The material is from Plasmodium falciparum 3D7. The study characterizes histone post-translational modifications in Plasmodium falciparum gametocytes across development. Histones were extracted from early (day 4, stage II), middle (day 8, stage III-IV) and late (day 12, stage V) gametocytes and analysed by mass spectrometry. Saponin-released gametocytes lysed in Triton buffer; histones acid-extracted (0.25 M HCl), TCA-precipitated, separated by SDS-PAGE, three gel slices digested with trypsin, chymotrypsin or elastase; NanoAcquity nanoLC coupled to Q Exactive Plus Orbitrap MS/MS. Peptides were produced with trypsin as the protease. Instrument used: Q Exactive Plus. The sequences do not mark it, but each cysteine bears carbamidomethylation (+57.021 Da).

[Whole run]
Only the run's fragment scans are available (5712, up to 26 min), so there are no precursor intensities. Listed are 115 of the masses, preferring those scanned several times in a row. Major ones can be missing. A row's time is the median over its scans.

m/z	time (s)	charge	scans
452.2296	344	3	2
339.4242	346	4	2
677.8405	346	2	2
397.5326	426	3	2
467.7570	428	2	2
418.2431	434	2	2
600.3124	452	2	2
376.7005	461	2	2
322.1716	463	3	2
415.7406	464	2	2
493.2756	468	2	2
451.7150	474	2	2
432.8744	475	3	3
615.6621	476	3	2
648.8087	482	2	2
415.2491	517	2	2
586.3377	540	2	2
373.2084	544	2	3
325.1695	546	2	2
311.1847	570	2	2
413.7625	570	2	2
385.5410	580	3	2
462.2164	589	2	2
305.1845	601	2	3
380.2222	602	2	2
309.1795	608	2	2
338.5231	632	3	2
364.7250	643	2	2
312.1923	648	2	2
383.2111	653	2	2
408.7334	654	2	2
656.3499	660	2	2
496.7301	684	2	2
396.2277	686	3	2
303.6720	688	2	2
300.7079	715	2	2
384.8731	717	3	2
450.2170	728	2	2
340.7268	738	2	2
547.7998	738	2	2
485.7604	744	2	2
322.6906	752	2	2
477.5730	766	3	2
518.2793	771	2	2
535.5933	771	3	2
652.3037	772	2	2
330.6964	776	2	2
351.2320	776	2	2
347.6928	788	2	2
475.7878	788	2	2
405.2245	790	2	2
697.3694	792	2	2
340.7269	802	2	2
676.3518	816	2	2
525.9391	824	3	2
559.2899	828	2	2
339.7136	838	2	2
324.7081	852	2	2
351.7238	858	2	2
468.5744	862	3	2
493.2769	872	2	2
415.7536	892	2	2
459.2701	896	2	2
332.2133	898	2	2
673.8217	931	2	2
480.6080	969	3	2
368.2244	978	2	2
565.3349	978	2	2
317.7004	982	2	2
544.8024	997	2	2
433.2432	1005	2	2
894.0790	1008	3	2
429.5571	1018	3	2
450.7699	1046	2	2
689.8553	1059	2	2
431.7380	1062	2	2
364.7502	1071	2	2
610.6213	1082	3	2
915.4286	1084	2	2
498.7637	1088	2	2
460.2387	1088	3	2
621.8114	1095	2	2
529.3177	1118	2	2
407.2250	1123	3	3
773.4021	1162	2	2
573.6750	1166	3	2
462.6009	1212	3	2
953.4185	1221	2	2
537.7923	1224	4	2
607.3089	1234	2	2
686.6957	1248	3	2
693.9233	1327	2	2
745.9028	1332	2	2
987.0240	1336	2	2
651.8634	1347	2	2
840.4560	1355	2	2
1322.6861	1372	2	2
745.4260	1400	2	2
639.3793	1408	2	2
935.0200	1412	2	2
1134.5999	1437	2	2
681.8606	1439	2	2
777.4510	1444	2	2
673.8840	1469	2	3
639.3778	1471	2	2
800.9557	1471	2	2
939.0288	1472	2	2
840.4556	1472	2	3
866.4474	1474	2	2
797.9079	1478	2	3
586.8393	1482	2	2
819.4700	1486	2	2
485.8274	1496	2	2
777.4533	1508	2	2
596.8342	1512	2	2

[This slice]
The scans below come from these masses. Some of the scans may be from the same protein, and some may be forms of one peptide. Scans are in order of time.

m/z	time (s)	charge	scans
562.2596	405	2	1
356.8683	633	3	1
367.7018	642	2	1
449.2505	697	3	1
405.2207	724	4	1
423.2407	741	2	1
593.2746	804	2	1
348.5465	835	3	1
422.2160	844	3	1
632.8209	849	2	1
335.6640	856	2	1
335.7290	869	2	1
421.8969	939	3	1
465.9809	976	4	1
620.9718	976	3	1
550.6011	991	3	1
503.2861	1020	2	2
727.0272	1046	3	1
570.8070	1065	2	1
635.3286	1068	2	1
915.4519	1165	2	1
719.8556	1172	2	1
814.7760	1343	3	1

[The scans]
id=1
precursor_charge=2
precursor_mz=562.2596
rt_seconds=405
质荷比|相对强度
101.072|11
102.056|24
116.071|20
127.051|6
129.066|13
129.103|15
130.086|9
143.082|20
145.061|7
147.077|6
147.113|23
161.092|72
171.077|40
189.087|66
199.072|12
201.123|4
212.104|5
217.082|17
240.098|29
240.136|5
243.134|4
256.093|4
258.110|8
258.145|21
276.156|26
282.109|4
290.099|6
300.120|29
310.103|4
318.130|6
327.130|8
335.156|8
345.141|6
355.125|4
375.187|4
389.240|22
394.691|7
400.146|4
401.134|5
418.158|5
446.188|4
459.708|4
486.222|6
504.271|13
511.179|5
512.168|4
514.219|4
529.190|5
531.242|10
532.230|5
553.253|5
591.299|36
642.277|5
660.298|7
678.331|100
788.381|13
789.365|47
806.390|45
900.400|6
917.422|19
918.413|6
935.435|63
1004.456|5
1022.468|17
Rank 1: TSEQSSDIEK
Posterior probability: 99%
Protein: Actin-1 (ACT1, Q8I4X0)
Matched peaks:
147.113: y1
276.156: y2
389.240: y3
504.271: y4
591.299: y5
678.331: y6
806.390: y7
935.435: y8
1022.468: y9
189.087: b2
318.130: b3
446.188: b4
129.103: y1-18
130.086: y1-17
258.145: y2-18
788.381: y7-18
789.365: y7-17
394.691: y7-18^2
917.422: y8-18
918.413: y8-17
459.708: y8-17^2
1004.456: y9-18
171.077: b2-18
300.120: b3-18
161.092: a2
553.253: precursor-18^2
199.072: internal SE-18
217.082: internal SE
240.098: internal EQ-18
243.134: internal IE
258.110: internal EQ
290.099: internal SSD
327.130: internal SEQ-18
345.141: internal SEQ
418.158: internal QSSD
101.072: immonium Q
102.056: immonium E

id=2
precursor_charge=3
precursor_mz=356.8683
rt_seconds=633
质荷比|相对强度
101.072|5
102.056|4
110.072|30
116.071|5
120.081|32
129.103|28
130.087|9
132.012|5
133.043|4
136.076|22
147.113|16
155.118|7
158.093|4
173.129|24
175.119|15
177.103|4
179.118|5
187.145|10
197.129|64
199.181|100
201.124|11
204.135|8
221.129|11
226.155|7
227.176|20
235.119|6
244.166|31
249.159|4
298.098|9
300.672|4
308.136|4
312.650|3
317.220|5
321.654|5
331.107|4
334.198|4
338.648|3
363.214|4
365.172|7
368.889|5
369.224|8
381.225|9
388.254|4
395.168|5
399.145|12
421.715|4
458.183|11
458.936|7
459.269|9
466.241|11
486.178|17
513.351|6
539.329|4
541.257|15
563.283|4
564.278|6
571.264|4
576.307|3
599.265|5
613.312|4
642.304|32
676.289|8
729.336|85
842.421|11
Rank 1: IILSTCHPK
Posterior probability: 99%
Protein: Hsp70-Hsp90 organising protein (HOP, Q8ILC1)
Matched peaks:
147.113: y1
244.166: y2
381.225: y3
541.257: y4
642.304: y5
321.654: y5^2
729.336: y6
365.172: y6^2
842.421: y7
421.715: y7^2
227.176: b2
129.103: y1-18
130.087: y1-17
226.155: y2-18
363.214: y3-18
312.650: y5-18^2
199.181: a2
173.129: internal LS-28
201.124: internal LS
235.119: internal HP
298.098: internal CH
399.145: internal TCH
486.178: internal STCH
110.072: immonium H
133.043: immonium C(cam)

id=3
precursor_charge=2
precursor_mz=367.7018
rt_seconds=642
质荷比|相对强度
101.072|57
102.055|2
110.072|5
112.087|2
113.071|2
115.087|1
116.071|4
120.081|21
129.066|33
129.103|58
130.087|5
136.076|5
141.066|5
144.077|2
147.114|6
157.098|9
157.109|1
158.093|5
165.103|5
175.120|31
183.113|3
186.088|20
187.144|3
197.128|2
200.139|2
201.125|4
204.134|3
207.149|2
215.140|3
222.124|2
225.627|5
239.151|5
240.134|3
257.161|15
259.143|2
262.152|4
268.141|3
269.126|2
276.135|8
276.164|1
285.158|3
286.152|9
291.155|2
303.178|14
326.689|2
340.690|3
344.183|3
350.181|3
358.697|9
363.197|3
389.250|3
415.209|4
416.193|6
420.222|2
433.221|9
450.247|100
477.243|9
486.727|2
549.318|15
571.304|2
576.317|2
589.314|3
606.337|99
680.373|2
Rank 1: GAGVFQR
Posterior probability: 99%
Protein: Choline/ethanolaminephosphotransferase, putative (PF3D7_0628300.1, C6KTB9)
Matched peaks:
175.120: y1
303.178: y2
450.247: y3
549.318: y4
606.337: y5
129.066: b2
186.088: b3
285.158: b4
157.109: y1-18
286.152: y2-17
433.221: y3-17
589.314: y5-17
101.072: a2
158.093: a3
257.161: a4
358.697: precursor-18^2
129.103: internal GV-28
157.098: internal GV
276.135: internal FQ
112.087: immonium R-17
120.081: immonium F

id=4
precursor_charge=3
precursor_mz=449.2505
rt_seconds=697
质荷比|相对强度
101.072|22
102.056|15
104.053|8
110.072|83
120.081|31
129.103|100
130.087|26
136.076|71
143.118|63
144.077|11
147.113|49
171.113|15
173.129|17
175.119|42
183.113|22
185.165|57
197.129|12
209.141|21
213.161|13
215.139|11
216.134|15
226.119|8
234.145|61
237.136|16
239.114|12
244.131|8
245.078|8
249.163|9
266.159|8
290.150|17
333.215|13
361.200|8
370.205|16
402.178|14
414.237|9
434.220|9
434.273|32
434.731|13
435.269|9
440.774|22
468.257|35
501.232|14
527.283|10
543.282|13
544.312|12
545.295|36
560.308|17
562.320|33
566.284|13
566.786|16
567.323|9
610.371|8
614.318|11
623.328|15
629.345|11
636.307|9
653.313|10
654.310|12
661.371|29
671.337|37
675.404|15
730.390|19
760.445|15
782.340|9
Rank 1: GLKDEQLQTVSK
Posterior probability: 99%
Protein: ATPase (PF3D7_0626700, C6KTA3)
Matched peaks:
147.113: y1
234.145: y2
333.215: y3
562.320: y5
675.404: y6
171.113: b2
414.237: b4
543.282: b5
671.337: b6
129.103: y1-18
130.087: y1-17
216.134: y2-18
544.312: y5-18
545.295: y5-17
654.310: b6-17
143.118: a2
501.232: internal KDEQ
101.072: immonium Q
102.056: immonium E

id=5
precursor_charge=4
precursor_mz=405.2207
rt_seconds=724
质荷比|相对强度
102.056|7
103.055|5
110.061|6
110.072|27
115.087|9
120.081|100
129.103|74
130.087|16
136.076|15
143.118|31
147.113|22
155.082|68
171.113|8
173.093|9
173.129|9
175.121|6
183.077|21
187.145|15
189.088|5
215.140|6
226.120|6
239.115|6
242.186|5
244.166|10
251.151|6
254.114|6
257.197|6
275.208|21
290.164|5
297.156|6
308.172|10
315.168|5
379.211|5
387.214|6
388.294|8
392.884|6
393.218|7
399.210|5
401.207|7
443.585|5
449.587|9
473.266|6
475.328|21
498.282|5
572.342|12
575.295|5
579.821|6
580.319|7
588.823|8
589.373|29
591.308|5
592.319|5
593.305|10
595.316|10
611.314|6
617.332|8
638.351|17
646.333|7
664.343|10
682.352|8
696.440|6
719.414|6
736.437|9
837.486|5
Rank 1: EAAGIHTTTFNSIKK
Posterior probability: 99%
Protein: Actin-1 (ACT1, Q8I4X0)
Matched peaks:
147.113: y1
275.208: y2
388.294: y3
475.328: y4
589.373: y5
736.437: y6
837.486: y7
588.823: y10^2
392.884: y10^3
449.587: y12^3
473.266: y13^3
129.103: y1-18
130.087: y1-17
257.197: y2-18
572.342: y5-17
719.414: y6-17
579.821: y10-18^2
183.077: b2-18
254.114: b3-18
102.056: a1
173.093: a2
143.118: internal GI-28
171.113: internal GI
239.115: internal HT
242.186: internal IK
251.151: internal IH
297.156: internal NSI-18
308.172: internal GIH
315.168: internal NSI
379.211: internal AGIH
110.072: immonium H
120.081: immonium F
393.218: y10^3 M+1
580.319: y10-18^2 M+1

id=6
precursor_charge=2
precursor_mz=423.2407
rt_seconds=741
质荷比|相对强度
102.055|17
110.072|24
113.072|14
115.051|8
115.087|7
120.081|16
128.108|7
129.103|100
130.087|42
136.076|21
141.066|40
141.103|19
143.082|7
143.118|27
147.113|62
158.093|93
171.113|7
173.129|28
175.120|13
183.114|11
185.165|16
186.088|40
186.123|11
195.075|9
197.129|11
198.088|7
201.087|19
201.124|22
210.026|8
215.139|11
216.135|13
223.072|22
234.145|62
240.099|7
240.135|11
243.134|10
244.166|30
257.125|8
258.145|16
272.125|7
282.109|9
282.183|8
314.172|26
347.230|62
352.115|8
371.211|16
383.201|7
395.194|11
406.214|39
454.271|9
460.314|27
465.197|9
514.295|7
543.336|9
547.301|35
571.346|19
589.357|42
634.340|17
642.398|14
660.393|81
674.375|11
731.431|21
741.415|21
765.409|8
Rank 1: NAAEILSK
Posterior probability: 99%
Protein: 3-methyl-2-oxobutanoate dehydrogenase (2-methylpropanoyl-transferring) (PF3D7_0504600, Q8I0X1)
Matched peaks:
147.113: y1
234.145: y2
347.230: y3
460.314: y4
589.357: y5
660.393: y6
731.431: y7
186.088: b2
257.125: b3
129.103: y1-18
130.087: y1-17
216.135: y2-18
571.346: y5-18
240.099: b3-17
158.093: a2
115.087: internal AA-28
143.082: internal AA
173.129: internal LS-28
183.114: internal LS-18
201.087: internal AE
201.124: internal LS
215.139: internal EI-28
243.134: internal EI
272.125: internal AAE
314.172: internal AEI
102.055: immonium E

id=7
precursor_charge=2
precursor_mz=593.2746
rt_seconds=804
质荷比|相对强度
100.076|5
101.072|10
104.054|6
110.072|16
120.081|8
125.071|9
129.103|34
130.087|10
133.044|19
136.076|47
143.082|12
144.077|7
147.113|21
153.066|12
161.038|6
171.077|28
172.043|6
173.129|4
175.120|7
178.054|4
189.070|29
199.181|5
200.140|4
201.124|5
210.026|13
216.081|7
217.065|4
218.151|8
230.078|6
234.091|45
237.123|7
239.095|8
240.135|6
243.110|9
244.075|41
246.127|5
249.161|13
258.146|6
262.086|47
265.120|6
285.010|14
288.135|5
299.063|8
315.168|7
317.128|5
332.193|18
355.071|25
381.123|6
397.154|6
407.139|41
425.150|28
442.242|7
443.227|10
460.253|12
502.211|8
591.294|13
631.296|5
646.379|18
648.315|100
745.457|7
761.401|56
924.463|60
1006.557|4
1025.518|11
Rank 1: CTYIGMQNAK
Posterior probability: 99%
Protein: Choline/ethanolaminephosphotransferase, putative (PF3D7_0628300.1, C6KTB9)
Matched peaks:
147.113: y1
218.151: y2
332.193: y3
460.253: y4
591.294: y5
648.315: y6
761.401: y7
924.463: y8
1025.518: y9
262.086: b2
425.150: b3
129.103: y1-18
130.087: y1-17
200.140: y2-18
201.124: y2-17
315.168: y3-17
442.242: y4-18
443.227: y4-17
244.075: b2-18
407.139: b3-18
133.044: a1
234.091: a2
397.154: a3
189.070: internal GM
237.123: internal TY-28
243.110: internal QN
265.120: internal TY
317.128: internal GMQ
101.072: immonium Q
104.054: immonium M
136.076: immonium Y

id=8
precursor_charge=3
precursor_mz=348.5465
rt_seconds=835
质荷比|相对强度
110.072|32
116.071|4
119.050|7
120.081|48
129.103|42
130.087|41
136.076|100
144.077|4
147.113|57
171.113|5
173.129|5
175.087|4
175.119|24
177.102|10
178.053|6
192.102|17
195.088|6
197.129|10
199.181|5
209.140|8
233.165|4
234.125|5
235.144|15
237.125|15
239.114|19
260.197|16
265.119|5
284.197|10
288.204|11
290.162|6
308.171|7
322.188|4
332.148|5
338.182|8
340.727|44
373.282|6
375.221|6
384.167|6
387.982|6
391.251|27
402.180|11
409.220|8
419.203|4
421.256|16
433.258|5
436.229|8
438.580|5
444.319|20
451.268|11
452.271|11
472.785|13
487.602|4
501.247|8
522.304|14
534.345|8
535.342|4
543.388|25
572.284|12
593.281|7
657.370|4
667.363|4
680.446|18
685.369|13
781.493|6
Rank 1: VYTHVALIK
Posterior probability: 99%
Protein: P-type sodium-transporting ATPase4 (ATP4, A0A143ZZK9)
Matched peaks:
147.113: y1
260.197: y2
373.282: y3
444.319: y4
543.388: y5
680.446: y6
340.727: y6^2
781.493: y7
391.251: y7^2
472.785: y8^2
501.247: b4
129.103: y1-18
130.087: y1-17
235.144: a2
171.113: internal VA
237.125: internal YT-28
239.114: internal TH
265.119: internal YT
284.197: internal VAL
308.171: internal HVA
338.182: internal THV
384.167: internal YTH-18
402.180: internal YTH
409.220: internal THVA
421.256: internal HVAL
110.072: immonium H
136.076: immonium Y

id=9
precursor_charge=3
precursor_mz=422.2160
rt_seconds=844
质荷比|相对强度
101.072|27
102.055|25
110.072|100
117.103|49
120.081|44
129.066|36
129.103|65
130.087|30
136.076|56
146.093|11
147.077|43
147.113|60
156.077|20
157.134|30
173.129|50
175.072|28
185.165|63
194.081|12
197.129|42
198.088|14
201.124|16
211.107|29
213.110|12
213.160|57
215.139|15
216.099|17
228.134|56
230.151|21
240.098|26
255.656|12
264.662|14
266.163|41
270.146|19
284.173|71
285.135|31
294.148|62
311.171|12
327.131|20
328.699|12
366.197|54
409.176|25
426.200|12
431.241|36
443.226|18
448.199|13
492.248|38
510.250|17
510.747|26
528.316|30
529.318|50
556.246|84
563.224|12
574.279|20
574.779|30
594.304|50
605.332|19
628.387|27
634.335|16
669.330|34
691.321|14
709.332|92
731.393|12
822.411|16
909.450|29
Rank 1: VQQSIDYFHK
Posterior probability: 99%
Protein: Thioredoxin-like protein (PF3D7_0905000, Q8I399)
Matched peaks:
147.113: y1
284.173: y2
431.241: y3
594.304: y4
709.332: y5
822.411: y6
909.450: y7
228.134: b2
443.226: b4
129.103: y1-18
130.087: y1-17
266.163: y2-18
691.321: y5-18
510.250: y8-18^2
510.747: y8-17^2
574.279: y9-18^2
574.779: y9-17^2
211.107: b2-17
426.200: b4-17
448.199: internal YFH
563.224: internal DYFH
101.072: immonium Q
110.072: immonium H
120.081: immonium F
136.076: immonium Y

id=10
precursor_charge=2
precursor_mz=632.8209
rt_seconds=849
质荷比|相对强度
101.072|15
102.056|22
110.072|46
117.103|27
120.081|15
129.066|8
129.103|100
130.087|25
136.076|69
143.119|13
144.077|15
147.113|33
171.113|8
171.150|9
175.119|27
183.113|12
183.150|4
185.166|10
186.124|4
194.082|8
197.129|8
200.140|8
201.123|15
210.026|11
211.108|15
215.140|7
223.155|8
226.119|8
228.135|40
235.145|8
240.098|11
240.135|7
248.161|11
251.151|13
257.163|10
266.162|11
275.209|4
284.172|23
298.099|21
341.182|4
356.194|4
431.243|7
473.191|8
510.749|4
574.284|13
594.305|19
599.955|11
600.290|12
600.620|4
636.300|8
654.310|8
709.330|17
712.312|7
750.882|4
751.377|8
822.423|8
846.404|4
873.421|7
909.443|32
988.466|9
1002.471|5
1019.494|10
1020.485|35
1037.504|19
Same neutral mass as scan 9, at another charge and at about the same time. Recurring here: that scan's b2, y1, y2, y3, y4, y5, y6 and y7.
Rank 1: VQQSIDYFHK
Posterior probability: 99%
Protein: Thioredoxin-like protein (PF3D7_0905000, Q8I399)
Matched peaks:
147.113: y1
284.172: y2
431.243: y3
594.305: y4
709.330: y5
822.423: y6
909.443: y7
1037.504: y8
228.135: b2
356.194: b3
129.103: y1-18
130.087: y1-17
266.162: y2-18
1019.494: y8-18
1020.485: y8-17
510.749: y8-17^2
574.284: y9-18^2
211.108: b2-17
654.310: b6-17
200.140: a2
183.113: internal SI-18
201.123: internal SI
101.072: immonium Q
110.072: immonium H
120.081: immonium F
136.076: immonium Y

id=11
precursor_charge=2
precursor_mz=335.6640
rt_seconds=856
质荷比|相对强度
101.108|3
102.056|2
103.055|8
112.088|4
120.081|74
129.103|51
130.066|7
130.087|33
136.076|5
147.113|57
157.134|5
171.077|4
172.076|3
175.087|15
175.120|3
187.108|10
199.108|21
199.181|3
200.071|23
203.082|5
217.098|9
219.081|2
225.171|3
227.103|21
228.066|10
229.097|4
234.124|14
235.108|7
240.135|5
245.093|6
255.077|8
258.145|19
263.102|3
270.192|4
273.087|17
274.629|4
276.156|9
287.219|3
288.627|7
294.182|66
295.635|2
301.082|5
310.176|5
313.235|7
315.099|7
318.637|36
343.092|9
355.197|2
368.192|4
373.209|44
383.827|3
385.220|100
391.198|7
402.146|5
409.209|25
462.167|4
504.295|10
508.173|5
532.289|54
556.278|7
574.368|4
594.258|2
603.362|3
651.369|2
Rank 1: unassigned

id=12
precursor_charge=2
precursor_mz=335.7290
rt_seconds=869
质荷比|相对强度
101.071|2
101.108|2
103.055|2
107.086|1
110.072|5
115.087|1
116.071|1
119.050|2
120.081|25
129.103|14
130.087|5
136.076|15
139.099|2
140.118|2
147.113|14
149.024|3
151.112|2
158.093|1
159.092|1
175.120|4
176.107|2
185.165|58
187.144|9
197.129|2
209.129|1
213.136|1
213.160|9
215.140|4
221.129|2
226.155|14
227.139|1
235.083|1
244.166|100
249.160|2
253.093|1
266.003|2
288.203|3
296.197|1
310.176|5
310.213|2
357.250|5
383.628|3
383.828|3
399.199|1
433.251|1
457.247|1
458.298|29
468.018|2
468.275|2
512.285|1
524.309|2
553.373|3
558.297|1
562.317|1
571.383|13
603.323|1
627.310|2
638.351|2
Rank 1: no confident match

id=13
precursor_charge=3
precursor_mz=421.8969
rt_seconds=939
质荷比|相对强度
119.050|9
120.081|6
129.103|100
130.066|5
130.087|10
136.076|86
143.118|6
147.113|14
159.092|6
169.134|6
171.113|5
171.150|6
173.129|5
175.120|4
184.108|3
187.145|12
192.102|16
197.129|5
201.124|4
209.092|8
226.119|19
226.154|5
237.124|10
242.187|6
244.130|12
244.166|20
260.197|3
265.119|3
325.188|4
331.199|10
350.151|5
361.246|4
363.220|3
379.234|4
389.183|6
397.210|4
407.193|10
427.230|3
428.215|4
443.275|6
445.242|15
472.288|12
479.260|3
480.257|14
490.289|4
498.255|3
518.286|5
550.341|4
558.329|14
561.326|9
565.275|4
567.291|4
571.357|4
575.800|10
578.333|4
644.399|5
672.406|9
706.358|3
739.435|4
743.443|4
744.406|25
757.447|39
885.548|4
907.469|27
Rank 1: IDKYWLNSPK
Posterior probability: 99%
Protein: ATP synthase-associated protein, putative (PF3D7_1360000, A0A5K1K943)
Matched peaks:
147.113: y1
244.166: y2
331.199: y3
445.242: y4
558.329: y5
744.406: y6
907.469: y7
518.286: y8^2
575.800: y9^2
706.358: b5
129.103: y1-18
130.087: y1-17
226.154: y2-18
427.230: y4-18
428.215: y4-17
567.291: y9-17^2
201.124: a2
407.193: internal DKY
136.076: immonium Y
159.092: immonium W
Probable second peptide in the scan: YTLKPVAETLK [z=3] - y2 260.197, b2 265.119, y3 361.246, y4 490.289, y5 561.326, y7 757.447, y8 885.548

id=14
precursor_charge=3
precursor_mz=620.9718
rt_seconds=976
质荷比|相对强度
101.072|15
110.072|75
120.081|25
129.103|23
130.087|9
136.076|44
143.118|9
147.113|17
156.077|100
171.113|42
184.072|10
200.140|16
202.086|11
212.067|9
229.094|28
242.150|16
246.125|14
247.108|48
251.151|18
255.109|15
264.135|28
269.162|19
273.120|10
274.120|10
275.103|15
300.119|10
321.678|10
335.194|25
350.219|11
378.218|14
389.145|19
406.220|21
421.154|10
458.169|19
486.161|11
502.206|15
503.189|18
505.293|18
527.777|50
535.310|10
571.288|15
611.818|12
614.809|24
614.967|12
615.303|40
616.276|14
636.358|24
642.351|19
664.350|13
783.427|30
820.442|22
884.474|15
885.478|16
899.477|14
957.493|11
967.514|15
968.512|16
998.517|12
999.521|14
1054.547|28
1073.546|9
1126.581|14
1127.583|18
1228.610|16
Rank 1: QYNNISSPSDLHVHLH
Posterior probability: 99%
Protein: ATP synthase-associated protein, putative (PF3D7_1360000, A0A5K1K943)
Matched peaks:
156.077: y1
269.162: y2
406.220: y3
505.293: y4
642.351: y5
321.678: y5^2
378.218: y6^2
957.493: y8
1054.547: y9
527.777: y9^2
571.288: y10^2
1228.610: y11
614.809: y11^2
251.151: y2-18
274.120: b2-18
275.103: b2-17
389.145: b3-17
502.206: b4-18
503.189: b4-17
616.276: b5-17
101.072: a1
264.135: a2
614.967: precursor-18^3
615.303: precursor-17^3
229.094: internal NN
300.119: internal PSD
350.219: internal LHV
110.072: immonium H
136.076: immonium Y

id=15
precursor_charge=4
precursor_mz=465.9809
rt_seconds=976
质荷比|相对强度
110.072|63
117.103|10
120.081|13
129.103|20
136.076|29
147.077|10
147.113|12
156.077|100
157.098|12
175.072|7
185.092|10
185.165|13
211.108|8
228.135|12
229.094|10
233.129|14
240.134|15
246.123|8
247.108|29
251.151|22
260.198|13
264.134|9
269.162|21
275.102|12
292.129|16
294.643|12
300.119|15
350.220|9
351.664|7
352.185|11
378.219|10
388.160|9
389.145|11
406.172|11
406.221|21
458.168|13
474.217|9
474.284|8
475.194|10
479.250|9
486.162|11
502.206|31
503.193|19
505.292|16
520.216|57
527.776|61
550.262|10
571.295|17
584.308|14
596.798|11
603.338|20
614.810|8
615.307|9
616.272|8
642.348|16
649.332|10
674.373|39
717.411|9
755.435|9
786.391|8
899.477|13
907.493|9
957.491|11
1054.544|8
Same neutral mass as scan 14, in a different charge state and at about the same time. Recurring here: that scan's y4, y5, y6^2, y8, y9, y9^2, y10^2 and y11^2.
Rank 1: QYNNISSPSDLHVHLH
Posterior probability: 99%
Protein: ATP synthase-associated protein, putative (PF3D7_1360000, A0A5K1K943)
Matched peaks:
156.077: y1
269.162: y2
406.221: y3
136.076: y3^3
505.292: y4
642.348: y5
755.435: y6
378.219: y6^2
957.491: y8
479.250: y8^2
1054.544: y9
527.776: y9^2
352.185: y9^3
571.295: y10^2
614.810: y11^2
292.129: b2
406.172: b3
520.216: b4
251.151: y2-18
275.102: b2-17
388.160: b3-18
389.145: b3-17
502.206: b4-18
503.193: b4-17
616.272: b5-17
264.134: a2
147.077: internal SS-28
157.098: internal SP-28
175.072: internal SS
185.092: internal SP
228.135: internal NI
229.094: internal NN
300.119: internal PSD
350.220: internal LHV
550.262: internal PSDLH
649.332: internal PSDLHV
110.072: immonium H
615.307: y11^2 M+1

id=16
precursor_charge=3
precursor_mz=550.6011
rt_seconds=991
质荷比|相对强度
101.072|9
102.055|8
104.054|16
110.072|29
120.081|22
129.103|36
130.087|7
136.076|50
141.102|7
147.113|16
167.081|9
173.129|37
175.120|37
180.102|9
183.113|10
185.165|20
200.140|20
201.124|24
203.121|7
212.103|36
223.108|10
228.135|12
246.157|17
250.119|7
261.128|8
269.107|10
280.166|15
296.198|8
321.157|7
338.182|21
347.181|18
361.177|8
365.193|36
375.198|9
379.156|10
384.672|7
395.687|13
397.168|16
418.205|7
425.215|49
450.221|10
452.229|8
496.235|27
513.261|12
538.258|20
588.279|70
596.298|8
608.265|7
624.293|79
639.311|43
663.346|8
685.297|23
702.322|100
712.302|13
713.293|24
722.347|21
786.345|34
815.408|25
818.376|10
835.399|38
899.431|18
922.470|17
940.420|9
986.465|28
Rank 1: NIHMQPNINYSYR
Posterior probability: 99%
Protein: Phospholipid scramblase (PLSCR, Q8IJH8)
Matched peaks:
175.120: y1
338.182: y2
425.215: y3
588.279: y4
702.322: y5
815.408: y6
228.135: b2
365.193: b3
496.235: b4
624.293: b5
361.177: b6^2
321.157: y2-17
685.297: y5-17
347.181: b3-18
200.140: a2
596.298: a5
212.103: internal PN
269.107: internal HM
397.168: internal HMQ
101.072: immonium Q
104.054: immonium M
110.072: immonium H
136.076: immonium Y

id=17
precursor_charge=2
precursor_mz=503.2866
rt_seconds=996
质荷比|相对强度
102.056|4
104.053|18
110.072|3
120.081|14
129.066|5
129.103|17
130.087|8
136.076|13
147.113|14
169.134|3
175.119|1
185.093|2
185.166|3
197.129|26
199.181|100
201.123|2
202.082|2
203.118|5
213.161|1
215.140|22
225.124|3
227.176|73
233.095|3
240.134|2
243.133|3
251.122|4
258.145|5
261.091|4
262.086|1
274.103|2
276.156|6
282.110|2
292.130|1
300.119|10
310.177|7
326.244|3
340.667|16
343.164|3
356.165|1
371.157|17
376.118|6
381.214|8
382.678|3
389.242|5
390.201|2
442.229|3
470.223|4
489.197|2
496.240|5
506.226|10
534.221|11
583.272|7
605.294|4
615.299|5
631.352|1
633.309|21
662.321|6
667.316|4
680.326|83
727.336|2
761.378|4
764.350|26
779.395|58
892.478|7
Rank 1: IIVPSDAYK
Posterior probability: 99%
Protein: 3-methyl-2-oxobutanoate dehydrogenase (2-methylpropanoyl-transferring) (PF3D7_0504600, Q8I0X1)
Matched peaks:
147.113: y1
310.177: y2
381.214: y3
496.240: y4
583.272: y5
680.326: y6
340.667: y6^2
779.395: y7
390.201: y7^2
892.478: y8
227.176: b2
326.244: b3
129.103: y1-18
130.087: y1-17
662.321: y6-18
761.378: y7-18
199.181: a2
169.134: internal VP-28
185.093: internal PS
185.166: internal IV-28
197.129: internal VP
213.161: internal IV
274.103: internal SDA
282.110: internal PSD-18
300.119: internal PSD
371.157: internal PSDA
534.221: internal PSDAY
136.076: immonium Y

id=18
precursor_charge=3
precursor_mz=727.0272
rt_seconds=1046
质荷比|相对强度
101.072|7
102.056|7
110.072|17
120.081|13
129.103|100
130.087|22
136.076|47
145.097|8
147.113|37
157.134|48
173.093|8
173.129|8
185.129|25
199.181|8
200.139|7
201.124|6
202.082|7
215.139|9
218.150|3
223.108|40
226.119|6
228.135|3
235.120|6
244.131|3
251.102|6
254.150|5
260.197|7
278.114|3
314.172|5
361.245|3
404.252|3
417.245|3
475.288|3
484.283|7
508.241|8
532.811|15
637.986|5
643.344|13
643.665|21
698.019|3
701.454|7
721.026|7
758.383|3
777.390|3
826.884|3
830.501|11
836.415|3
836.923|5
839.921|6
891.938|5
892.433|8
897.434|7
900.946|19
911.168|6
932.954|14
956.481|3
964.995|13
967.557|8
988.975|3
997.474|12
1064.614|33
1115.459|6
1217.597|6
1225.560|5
Rank 1: SYKEENSNYPHELLNTIK
Posterior probability: 99%
Protein: Hsp70-Hsp90 organising protein (HOP, Q8ILC1)
Matched peaks:
147.113: y1
260.197: y2
361.245: y3
475.288: y4
701.454: y6
830.501: y7
967.557: y8
484.283: y8^2
1064.614: y9
532.811: y9^2
836.415: y14^2
900.946: y15^2
964.995: y16^2
643.665: y16^3
698.019: y17^3
251.102: b2
508.241: b4
1115.459: b9
129.103: y1-18
130.087: y1-17
891.938: y15-18^2
892.433: y15-17^2
956.481: y16-17^2
223.108: a2
721.026: precursor-18^3
200.139: internal LN-28
202.082: internal NS
215.139: internal TI
228.135: internal LN
235.120: internal PH
278.114: internal NY
102.056: immonium E
110.072: immonium H
136.076: immonium Y
836.923: y14^2 M+1

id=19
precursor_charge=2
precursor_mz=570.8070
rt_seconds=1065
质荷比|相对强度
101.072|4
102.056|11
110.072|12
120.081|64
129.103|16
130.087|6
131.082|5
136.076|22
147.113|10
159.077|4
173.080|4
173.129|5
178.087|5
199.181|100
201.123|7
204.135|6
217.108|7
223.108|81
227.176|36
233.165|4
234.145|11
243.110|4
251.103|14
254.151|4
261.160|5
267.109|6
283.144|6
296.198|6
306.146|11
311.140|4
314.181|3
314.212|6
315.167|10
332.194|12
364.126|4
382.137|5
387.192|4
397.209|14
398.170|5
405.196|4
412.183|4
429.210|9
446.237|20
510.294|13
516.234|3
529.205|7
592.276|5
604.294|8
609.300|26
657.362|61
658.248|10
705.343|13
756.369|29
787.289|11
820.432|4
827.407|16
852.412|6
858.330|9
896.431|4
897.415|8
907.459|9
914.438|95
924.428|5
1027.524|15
Rank 1: ILSAFYNQGK
Posterior probability: 99%
Protein: ATP synthase-associated protein, putative (PF3D7_1360000, A0A5K1K943)
Matched peaks:
147.113: y1
204.135: y2
332.194: y3
446.237: y4
609.300: y5
756.369: y6
827.407: y7
914.438: y8
1027.524: y9
227.176: b2
129.103: y1-18
130.087: y1-17
314.181: y3-18
315.167: y3-17
429.210: y4-17
592.276: y5-17
896.431: y8-18
897.415: y8-17
296.198: b3-18
199.181: a2
131.082: internal SA-28
159.077: internal SA
173.129: internal LS-28
201.123: internal LS
243.110: internal NQ
283.144: internal FY-28
306.146: internal SAF
311.140: internal FY
101.072: immonium Q
120.081: immonium F
136.076: immonium Y
Probable second peptide in the scan: HEDFEEAFTAQEEK [z=3] - b2 267.109, b3 382.137, y3 405.196, b4 529.205, y5 604.294, b5 658.248, y6 705.343, b6 787.289, y7 852.412, b7 858.330

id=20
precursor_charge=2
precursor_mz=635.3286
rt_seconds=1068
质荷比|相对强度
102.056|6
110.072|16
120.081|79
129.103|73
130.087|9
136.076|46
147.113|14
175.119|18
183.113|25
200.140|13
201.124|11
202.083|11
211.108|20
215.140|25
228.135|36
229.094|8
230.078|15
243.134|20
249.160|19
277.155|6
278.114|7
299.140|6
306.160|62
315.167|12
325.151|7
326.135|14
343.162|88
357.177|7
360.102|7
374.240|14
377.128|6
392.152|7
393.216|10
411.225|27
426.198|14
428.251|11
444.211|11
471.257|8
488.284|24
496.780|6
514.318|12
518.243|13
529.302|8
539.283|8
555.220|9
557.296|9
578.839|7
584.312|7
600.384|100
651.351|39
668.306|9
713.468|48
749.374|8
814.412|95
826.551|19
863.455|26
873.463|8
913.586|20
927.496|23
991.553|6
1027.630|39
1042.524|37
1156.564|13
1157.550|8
Rank 1: LNDIYYNNLK
Posterior probability: 99%
Protein: Thioredoxin-like protein (PF3D7_0905000, Q8I399)
Matched peaks:
147.113: y1
374.240: y3
488.284: y4
651.351: y5
814.412: y6
927.496: y7
1042.524: y8
1156.564: y9
228.135: b2
343.162: b3
129.103: y1-18
130.087: y1-17
471.257: y4-17
211.108: b2-17
325.151: b3-18
326.135: b3-17
200.140: a2
315.167: a3
555.220: internal YYNN
136.076: immonium Y

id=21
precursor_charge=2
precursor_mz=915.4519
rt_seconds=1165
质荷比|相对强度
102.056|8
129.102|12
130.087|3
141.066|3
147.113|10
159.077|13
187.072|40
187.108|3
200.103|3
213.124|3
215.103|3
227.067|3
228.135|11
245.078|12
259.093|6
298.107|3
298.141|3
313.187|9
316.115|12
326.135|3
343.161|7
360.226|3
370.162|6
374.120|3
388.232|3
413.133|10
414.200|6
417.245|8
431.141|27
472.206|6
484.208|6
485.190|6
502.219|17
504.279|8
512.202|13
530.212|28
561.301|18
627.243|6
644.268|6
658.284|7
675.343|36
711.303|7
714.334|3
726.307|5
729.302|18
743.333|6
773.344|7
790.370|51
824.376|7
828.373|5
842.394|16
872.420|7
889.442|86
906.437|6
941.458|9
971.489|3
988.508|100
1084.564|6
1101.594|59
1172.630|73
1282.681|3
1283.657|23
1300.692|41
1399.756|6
Rank 1: GEEDVQALVVDNGSGNVK
Posterior probability: 99%
Protein: Actin-1 (ACT1, Q8I4X0)
Matched peaks:
147.113: y1
360.226: y3
417.245: y4
504.279: y5
561.301: y6
675.343: y7
790.370: y8
889.442: y9
988.508: y10
1101.594: y11
1172.630: y12
1300.692: y13
1399.756: y14
187.072: b2
316.115: b3
431.141: b4
530.212: b5
729.302: b7
842.394: b8
941.458: b9
129.102: y1-18
130.087: y1-17
773.344: y8-17
872.420: y9-17
971.489: y10-17
1084.564: y11-17
1282.681: y13-18
1283.657: y13-17
298.107: b3-18
413.133: b4-18
512.202: b5-18
711.303: b7-18
824.376: b8-18
159.077: a2
502.219: a5
906.437: precursor-18^2
187.108: internal DV-28
200.103: internal QA
215.103: internal DV
227.067: internal ED-18
228.135: internal VQ
245.078: internal ED
259.093: internal EE
313.187: internal QAL
343.161: internal DVQ
374.120: internal EED
414.200: internal DVQA
472.206: internal EDVQ
102.056: immonium E

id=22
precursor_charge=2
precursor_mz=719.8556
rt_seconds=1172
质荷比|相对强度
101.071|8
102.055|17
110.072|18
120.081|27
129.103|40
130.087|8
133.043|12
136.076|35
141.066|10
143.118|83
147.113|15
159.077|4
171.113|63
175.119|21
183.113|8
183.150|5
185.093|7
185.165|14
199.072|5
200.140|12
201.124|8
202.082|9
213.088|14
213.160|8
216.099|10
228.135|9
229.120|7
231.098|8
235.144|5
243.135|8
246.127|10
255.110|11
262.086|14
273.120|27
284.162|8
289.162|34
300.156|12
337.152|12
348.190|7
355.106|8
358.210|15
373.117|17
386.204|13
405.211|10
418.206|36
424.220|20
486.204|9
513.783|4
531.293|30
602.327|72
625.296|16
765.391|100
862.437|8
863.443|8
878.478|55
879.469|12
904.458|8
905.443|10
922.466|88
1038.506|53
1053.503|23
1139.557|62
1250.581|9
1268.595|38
Rank 1: AVETCLYAIENR
Posterior probability: 99%
Protein: Hsp70-Hsp90 organising protein (HOP, Q8ILC1)
Matched peaks:
175.119: y1
289.162: y2
418.206: y3
531.293: y4
602.327: y5
765.391: y6
878.478: y7
1038.506: y8
1139.557: y9
1268.595: y10
171.113: b2
300.156: b3
1250.581: y10-18
143.118: a2
201.124: internal VE-28
213.088: internal ET-18
229.120: internal VE
231.098: internal ET
243.135: internal IE
262.086: internal TC
348.190: internal LYA
102.055: immonium E
133.043: immonium C(cam)
136.076: immonium Y

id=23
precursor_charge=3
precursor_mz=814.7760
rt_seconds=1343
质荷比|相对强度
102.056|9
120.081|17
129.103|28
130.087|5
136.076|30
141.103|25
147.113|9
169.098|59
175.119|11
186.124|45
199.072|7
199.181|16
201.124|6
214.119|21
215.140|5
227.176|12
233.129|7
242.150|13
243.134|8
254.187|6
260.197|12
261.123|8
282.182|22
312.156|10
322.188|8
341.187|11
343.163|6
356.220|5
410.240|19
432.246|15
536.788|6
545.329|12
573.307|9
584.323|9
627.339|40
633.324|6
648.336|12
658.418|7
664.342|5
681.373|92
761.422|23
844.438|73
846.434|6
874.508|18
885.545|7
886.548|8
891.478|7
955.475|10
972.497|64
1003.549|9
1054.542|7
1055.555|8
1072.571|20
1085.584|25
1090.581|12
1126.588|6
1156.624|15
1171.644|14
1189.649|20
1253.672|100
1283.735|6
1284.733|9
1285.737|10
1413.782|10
Rank 1: LKENYLIESVPAIQYPYVFR
Posterior probability: 99%
Protein: ATP synthase-associated protein, putative (PF3D7_1360000, A0A5K1K943)
Matched peaks:
175.119: y1
322.188: y2
584.323: y4
681.373: y5
341.187: y5^2
844.438: y6
972.497: y7
1085.584: y8
1156.624: y9
1253.672: y10
627.339: y10^2
648.336: b5
761.422: b6
874.508: b7
1003.549: b8
1090.581: b9
1189.649: b10
664.342: y5-17
955.475: y7-17
1072.571: b9-18
536.788: b9-18^2
1171.644: b10-18
141.103: internal PA-28
169.098: internal PA
199.181: internal LI-28
215.140: internal IE-28
227.176: internal LI
233.129: internal YP-28
242.150: internal IQ
243.134: internal IE
261.123: internal YP
282.182: internal PAI
356.220: internal LIE
410.240: internal PAIQ
573.307: internal PAIQY
102.056: immonium E
120.081: immonium F
136.076: immonium Y

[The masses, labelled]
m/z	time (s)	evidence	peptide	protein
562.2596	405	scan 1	TSEQSSDIEK	ACT1
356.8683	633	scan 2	IILSTCHPK	HOP
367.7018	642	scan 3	GAGVFQR	Choline/ethanolaminephosphotransferase, putative (C6KTB9)
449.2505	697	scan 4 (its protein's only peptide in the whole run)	GLKDEQLQTVSK	ATPase (C6KTA3) (rests on one peptide)
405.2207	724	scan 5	EAAGIHTTTFNSIKK	ACT1
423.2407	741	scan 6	NAAEILSK	3-methyl-2-oxobutanoate dehydrogenase (2-methylpropanoyl-transferring) (Q8I0X1)
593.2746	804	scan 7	CTYIGMQNAK	Choline/ethanolaminephosphotransferase, putative (C6KTB9)
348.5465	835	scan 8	VYTHVALIK	ATP4
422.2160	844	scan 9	VQQSIDYFHK	Thioredoxin-like protein (Q8I399)
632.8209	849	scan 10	VQQSIDYFHK	Thioredoxin-like protein (Q8I399)
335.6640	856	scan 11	unassigned	-
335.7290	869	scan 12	unassigned	-
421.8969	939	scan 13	IDKYWLNSPK	ATP synthase-associated protein, putative (A0A5K1K943)
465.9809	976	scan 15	QYNNISSPSDLHVHLH	ATP synthase-associated protein, putative (A0A5K1K943)
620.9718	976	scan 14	QYNNISSPSDLHVHLH	ATP synthase-associated protein, putative (A0A5K1K943)
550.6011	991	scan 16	NIHMQPNINYSYR	PLSCR
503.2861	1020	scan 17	IIVPSDAYK	3-methyl-2-oxobutanoate dehydrogenase (2-methylpropanoyl-transferring) (Q8I0X1)
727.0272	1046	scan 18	SYKEENSNYPHELLNTIK	HOP
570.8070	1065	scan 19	ILSAFYNQGK	ATP synthase-associated protein, putative (A0A5K1K943)
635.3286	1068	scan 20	LNDIYYNNLK	Thioredoxin-like protein (Q8I399)
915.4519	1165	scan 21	GEEDVQALVVDNGSGNVK	ACT1
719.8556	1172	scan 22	AVETCLYAIENR	HOP
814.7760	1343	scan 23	LKENYLIESVPAIQYPYVFR	ATP synthase-associated protein, putative (A0A5K1K943)

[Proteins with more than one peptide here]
- Scans 1, 5 and 21: 3 peptides of Actin-1 (ACT1, Q8I4X0). These scans cover residues 2-19, 230-239 and 271-285 of its 376 residues.
- Scans 2, 18 and 22: 3 peptides of Hsp70-Hsp90 organising protein (HOP, Q8ILC1). These scans cover residues 145-162, 173-181 and 296-307 of its 564 residues.
- Scans 3 and 7: 2 peptides of Choline/ethanolaminephosphotransferase, putative (PF3D7_0628300.1, C6KTB9). These scans cover residues 194-200 and 243-252 of its 391 residues.
- Scans 6 and 17: 2 peptides of 3-methyl-2-oxobutanoate dehydrogenase (2-methylpropanoyl-transferring) (PF3D7_0504600, Q8I0X1). These scans cover residues 202-210 and 276-283 of its 381 residues.
- Scans 9, 10 and 20: 2 peptides of Thioredoxin-like protein (PF3D7_0905000, Q8I399). These scans cover residues 57-66 and 236-245 of its 281 residues.
- Scans 13, 14, 15, 19 and 23: 4 peptides of ATP synthase-associated protein, putative (PF3D7_1360000, A0A5K1K943). These scans cover residues 85-94, 97-106 and 142-177 of its 177 residues.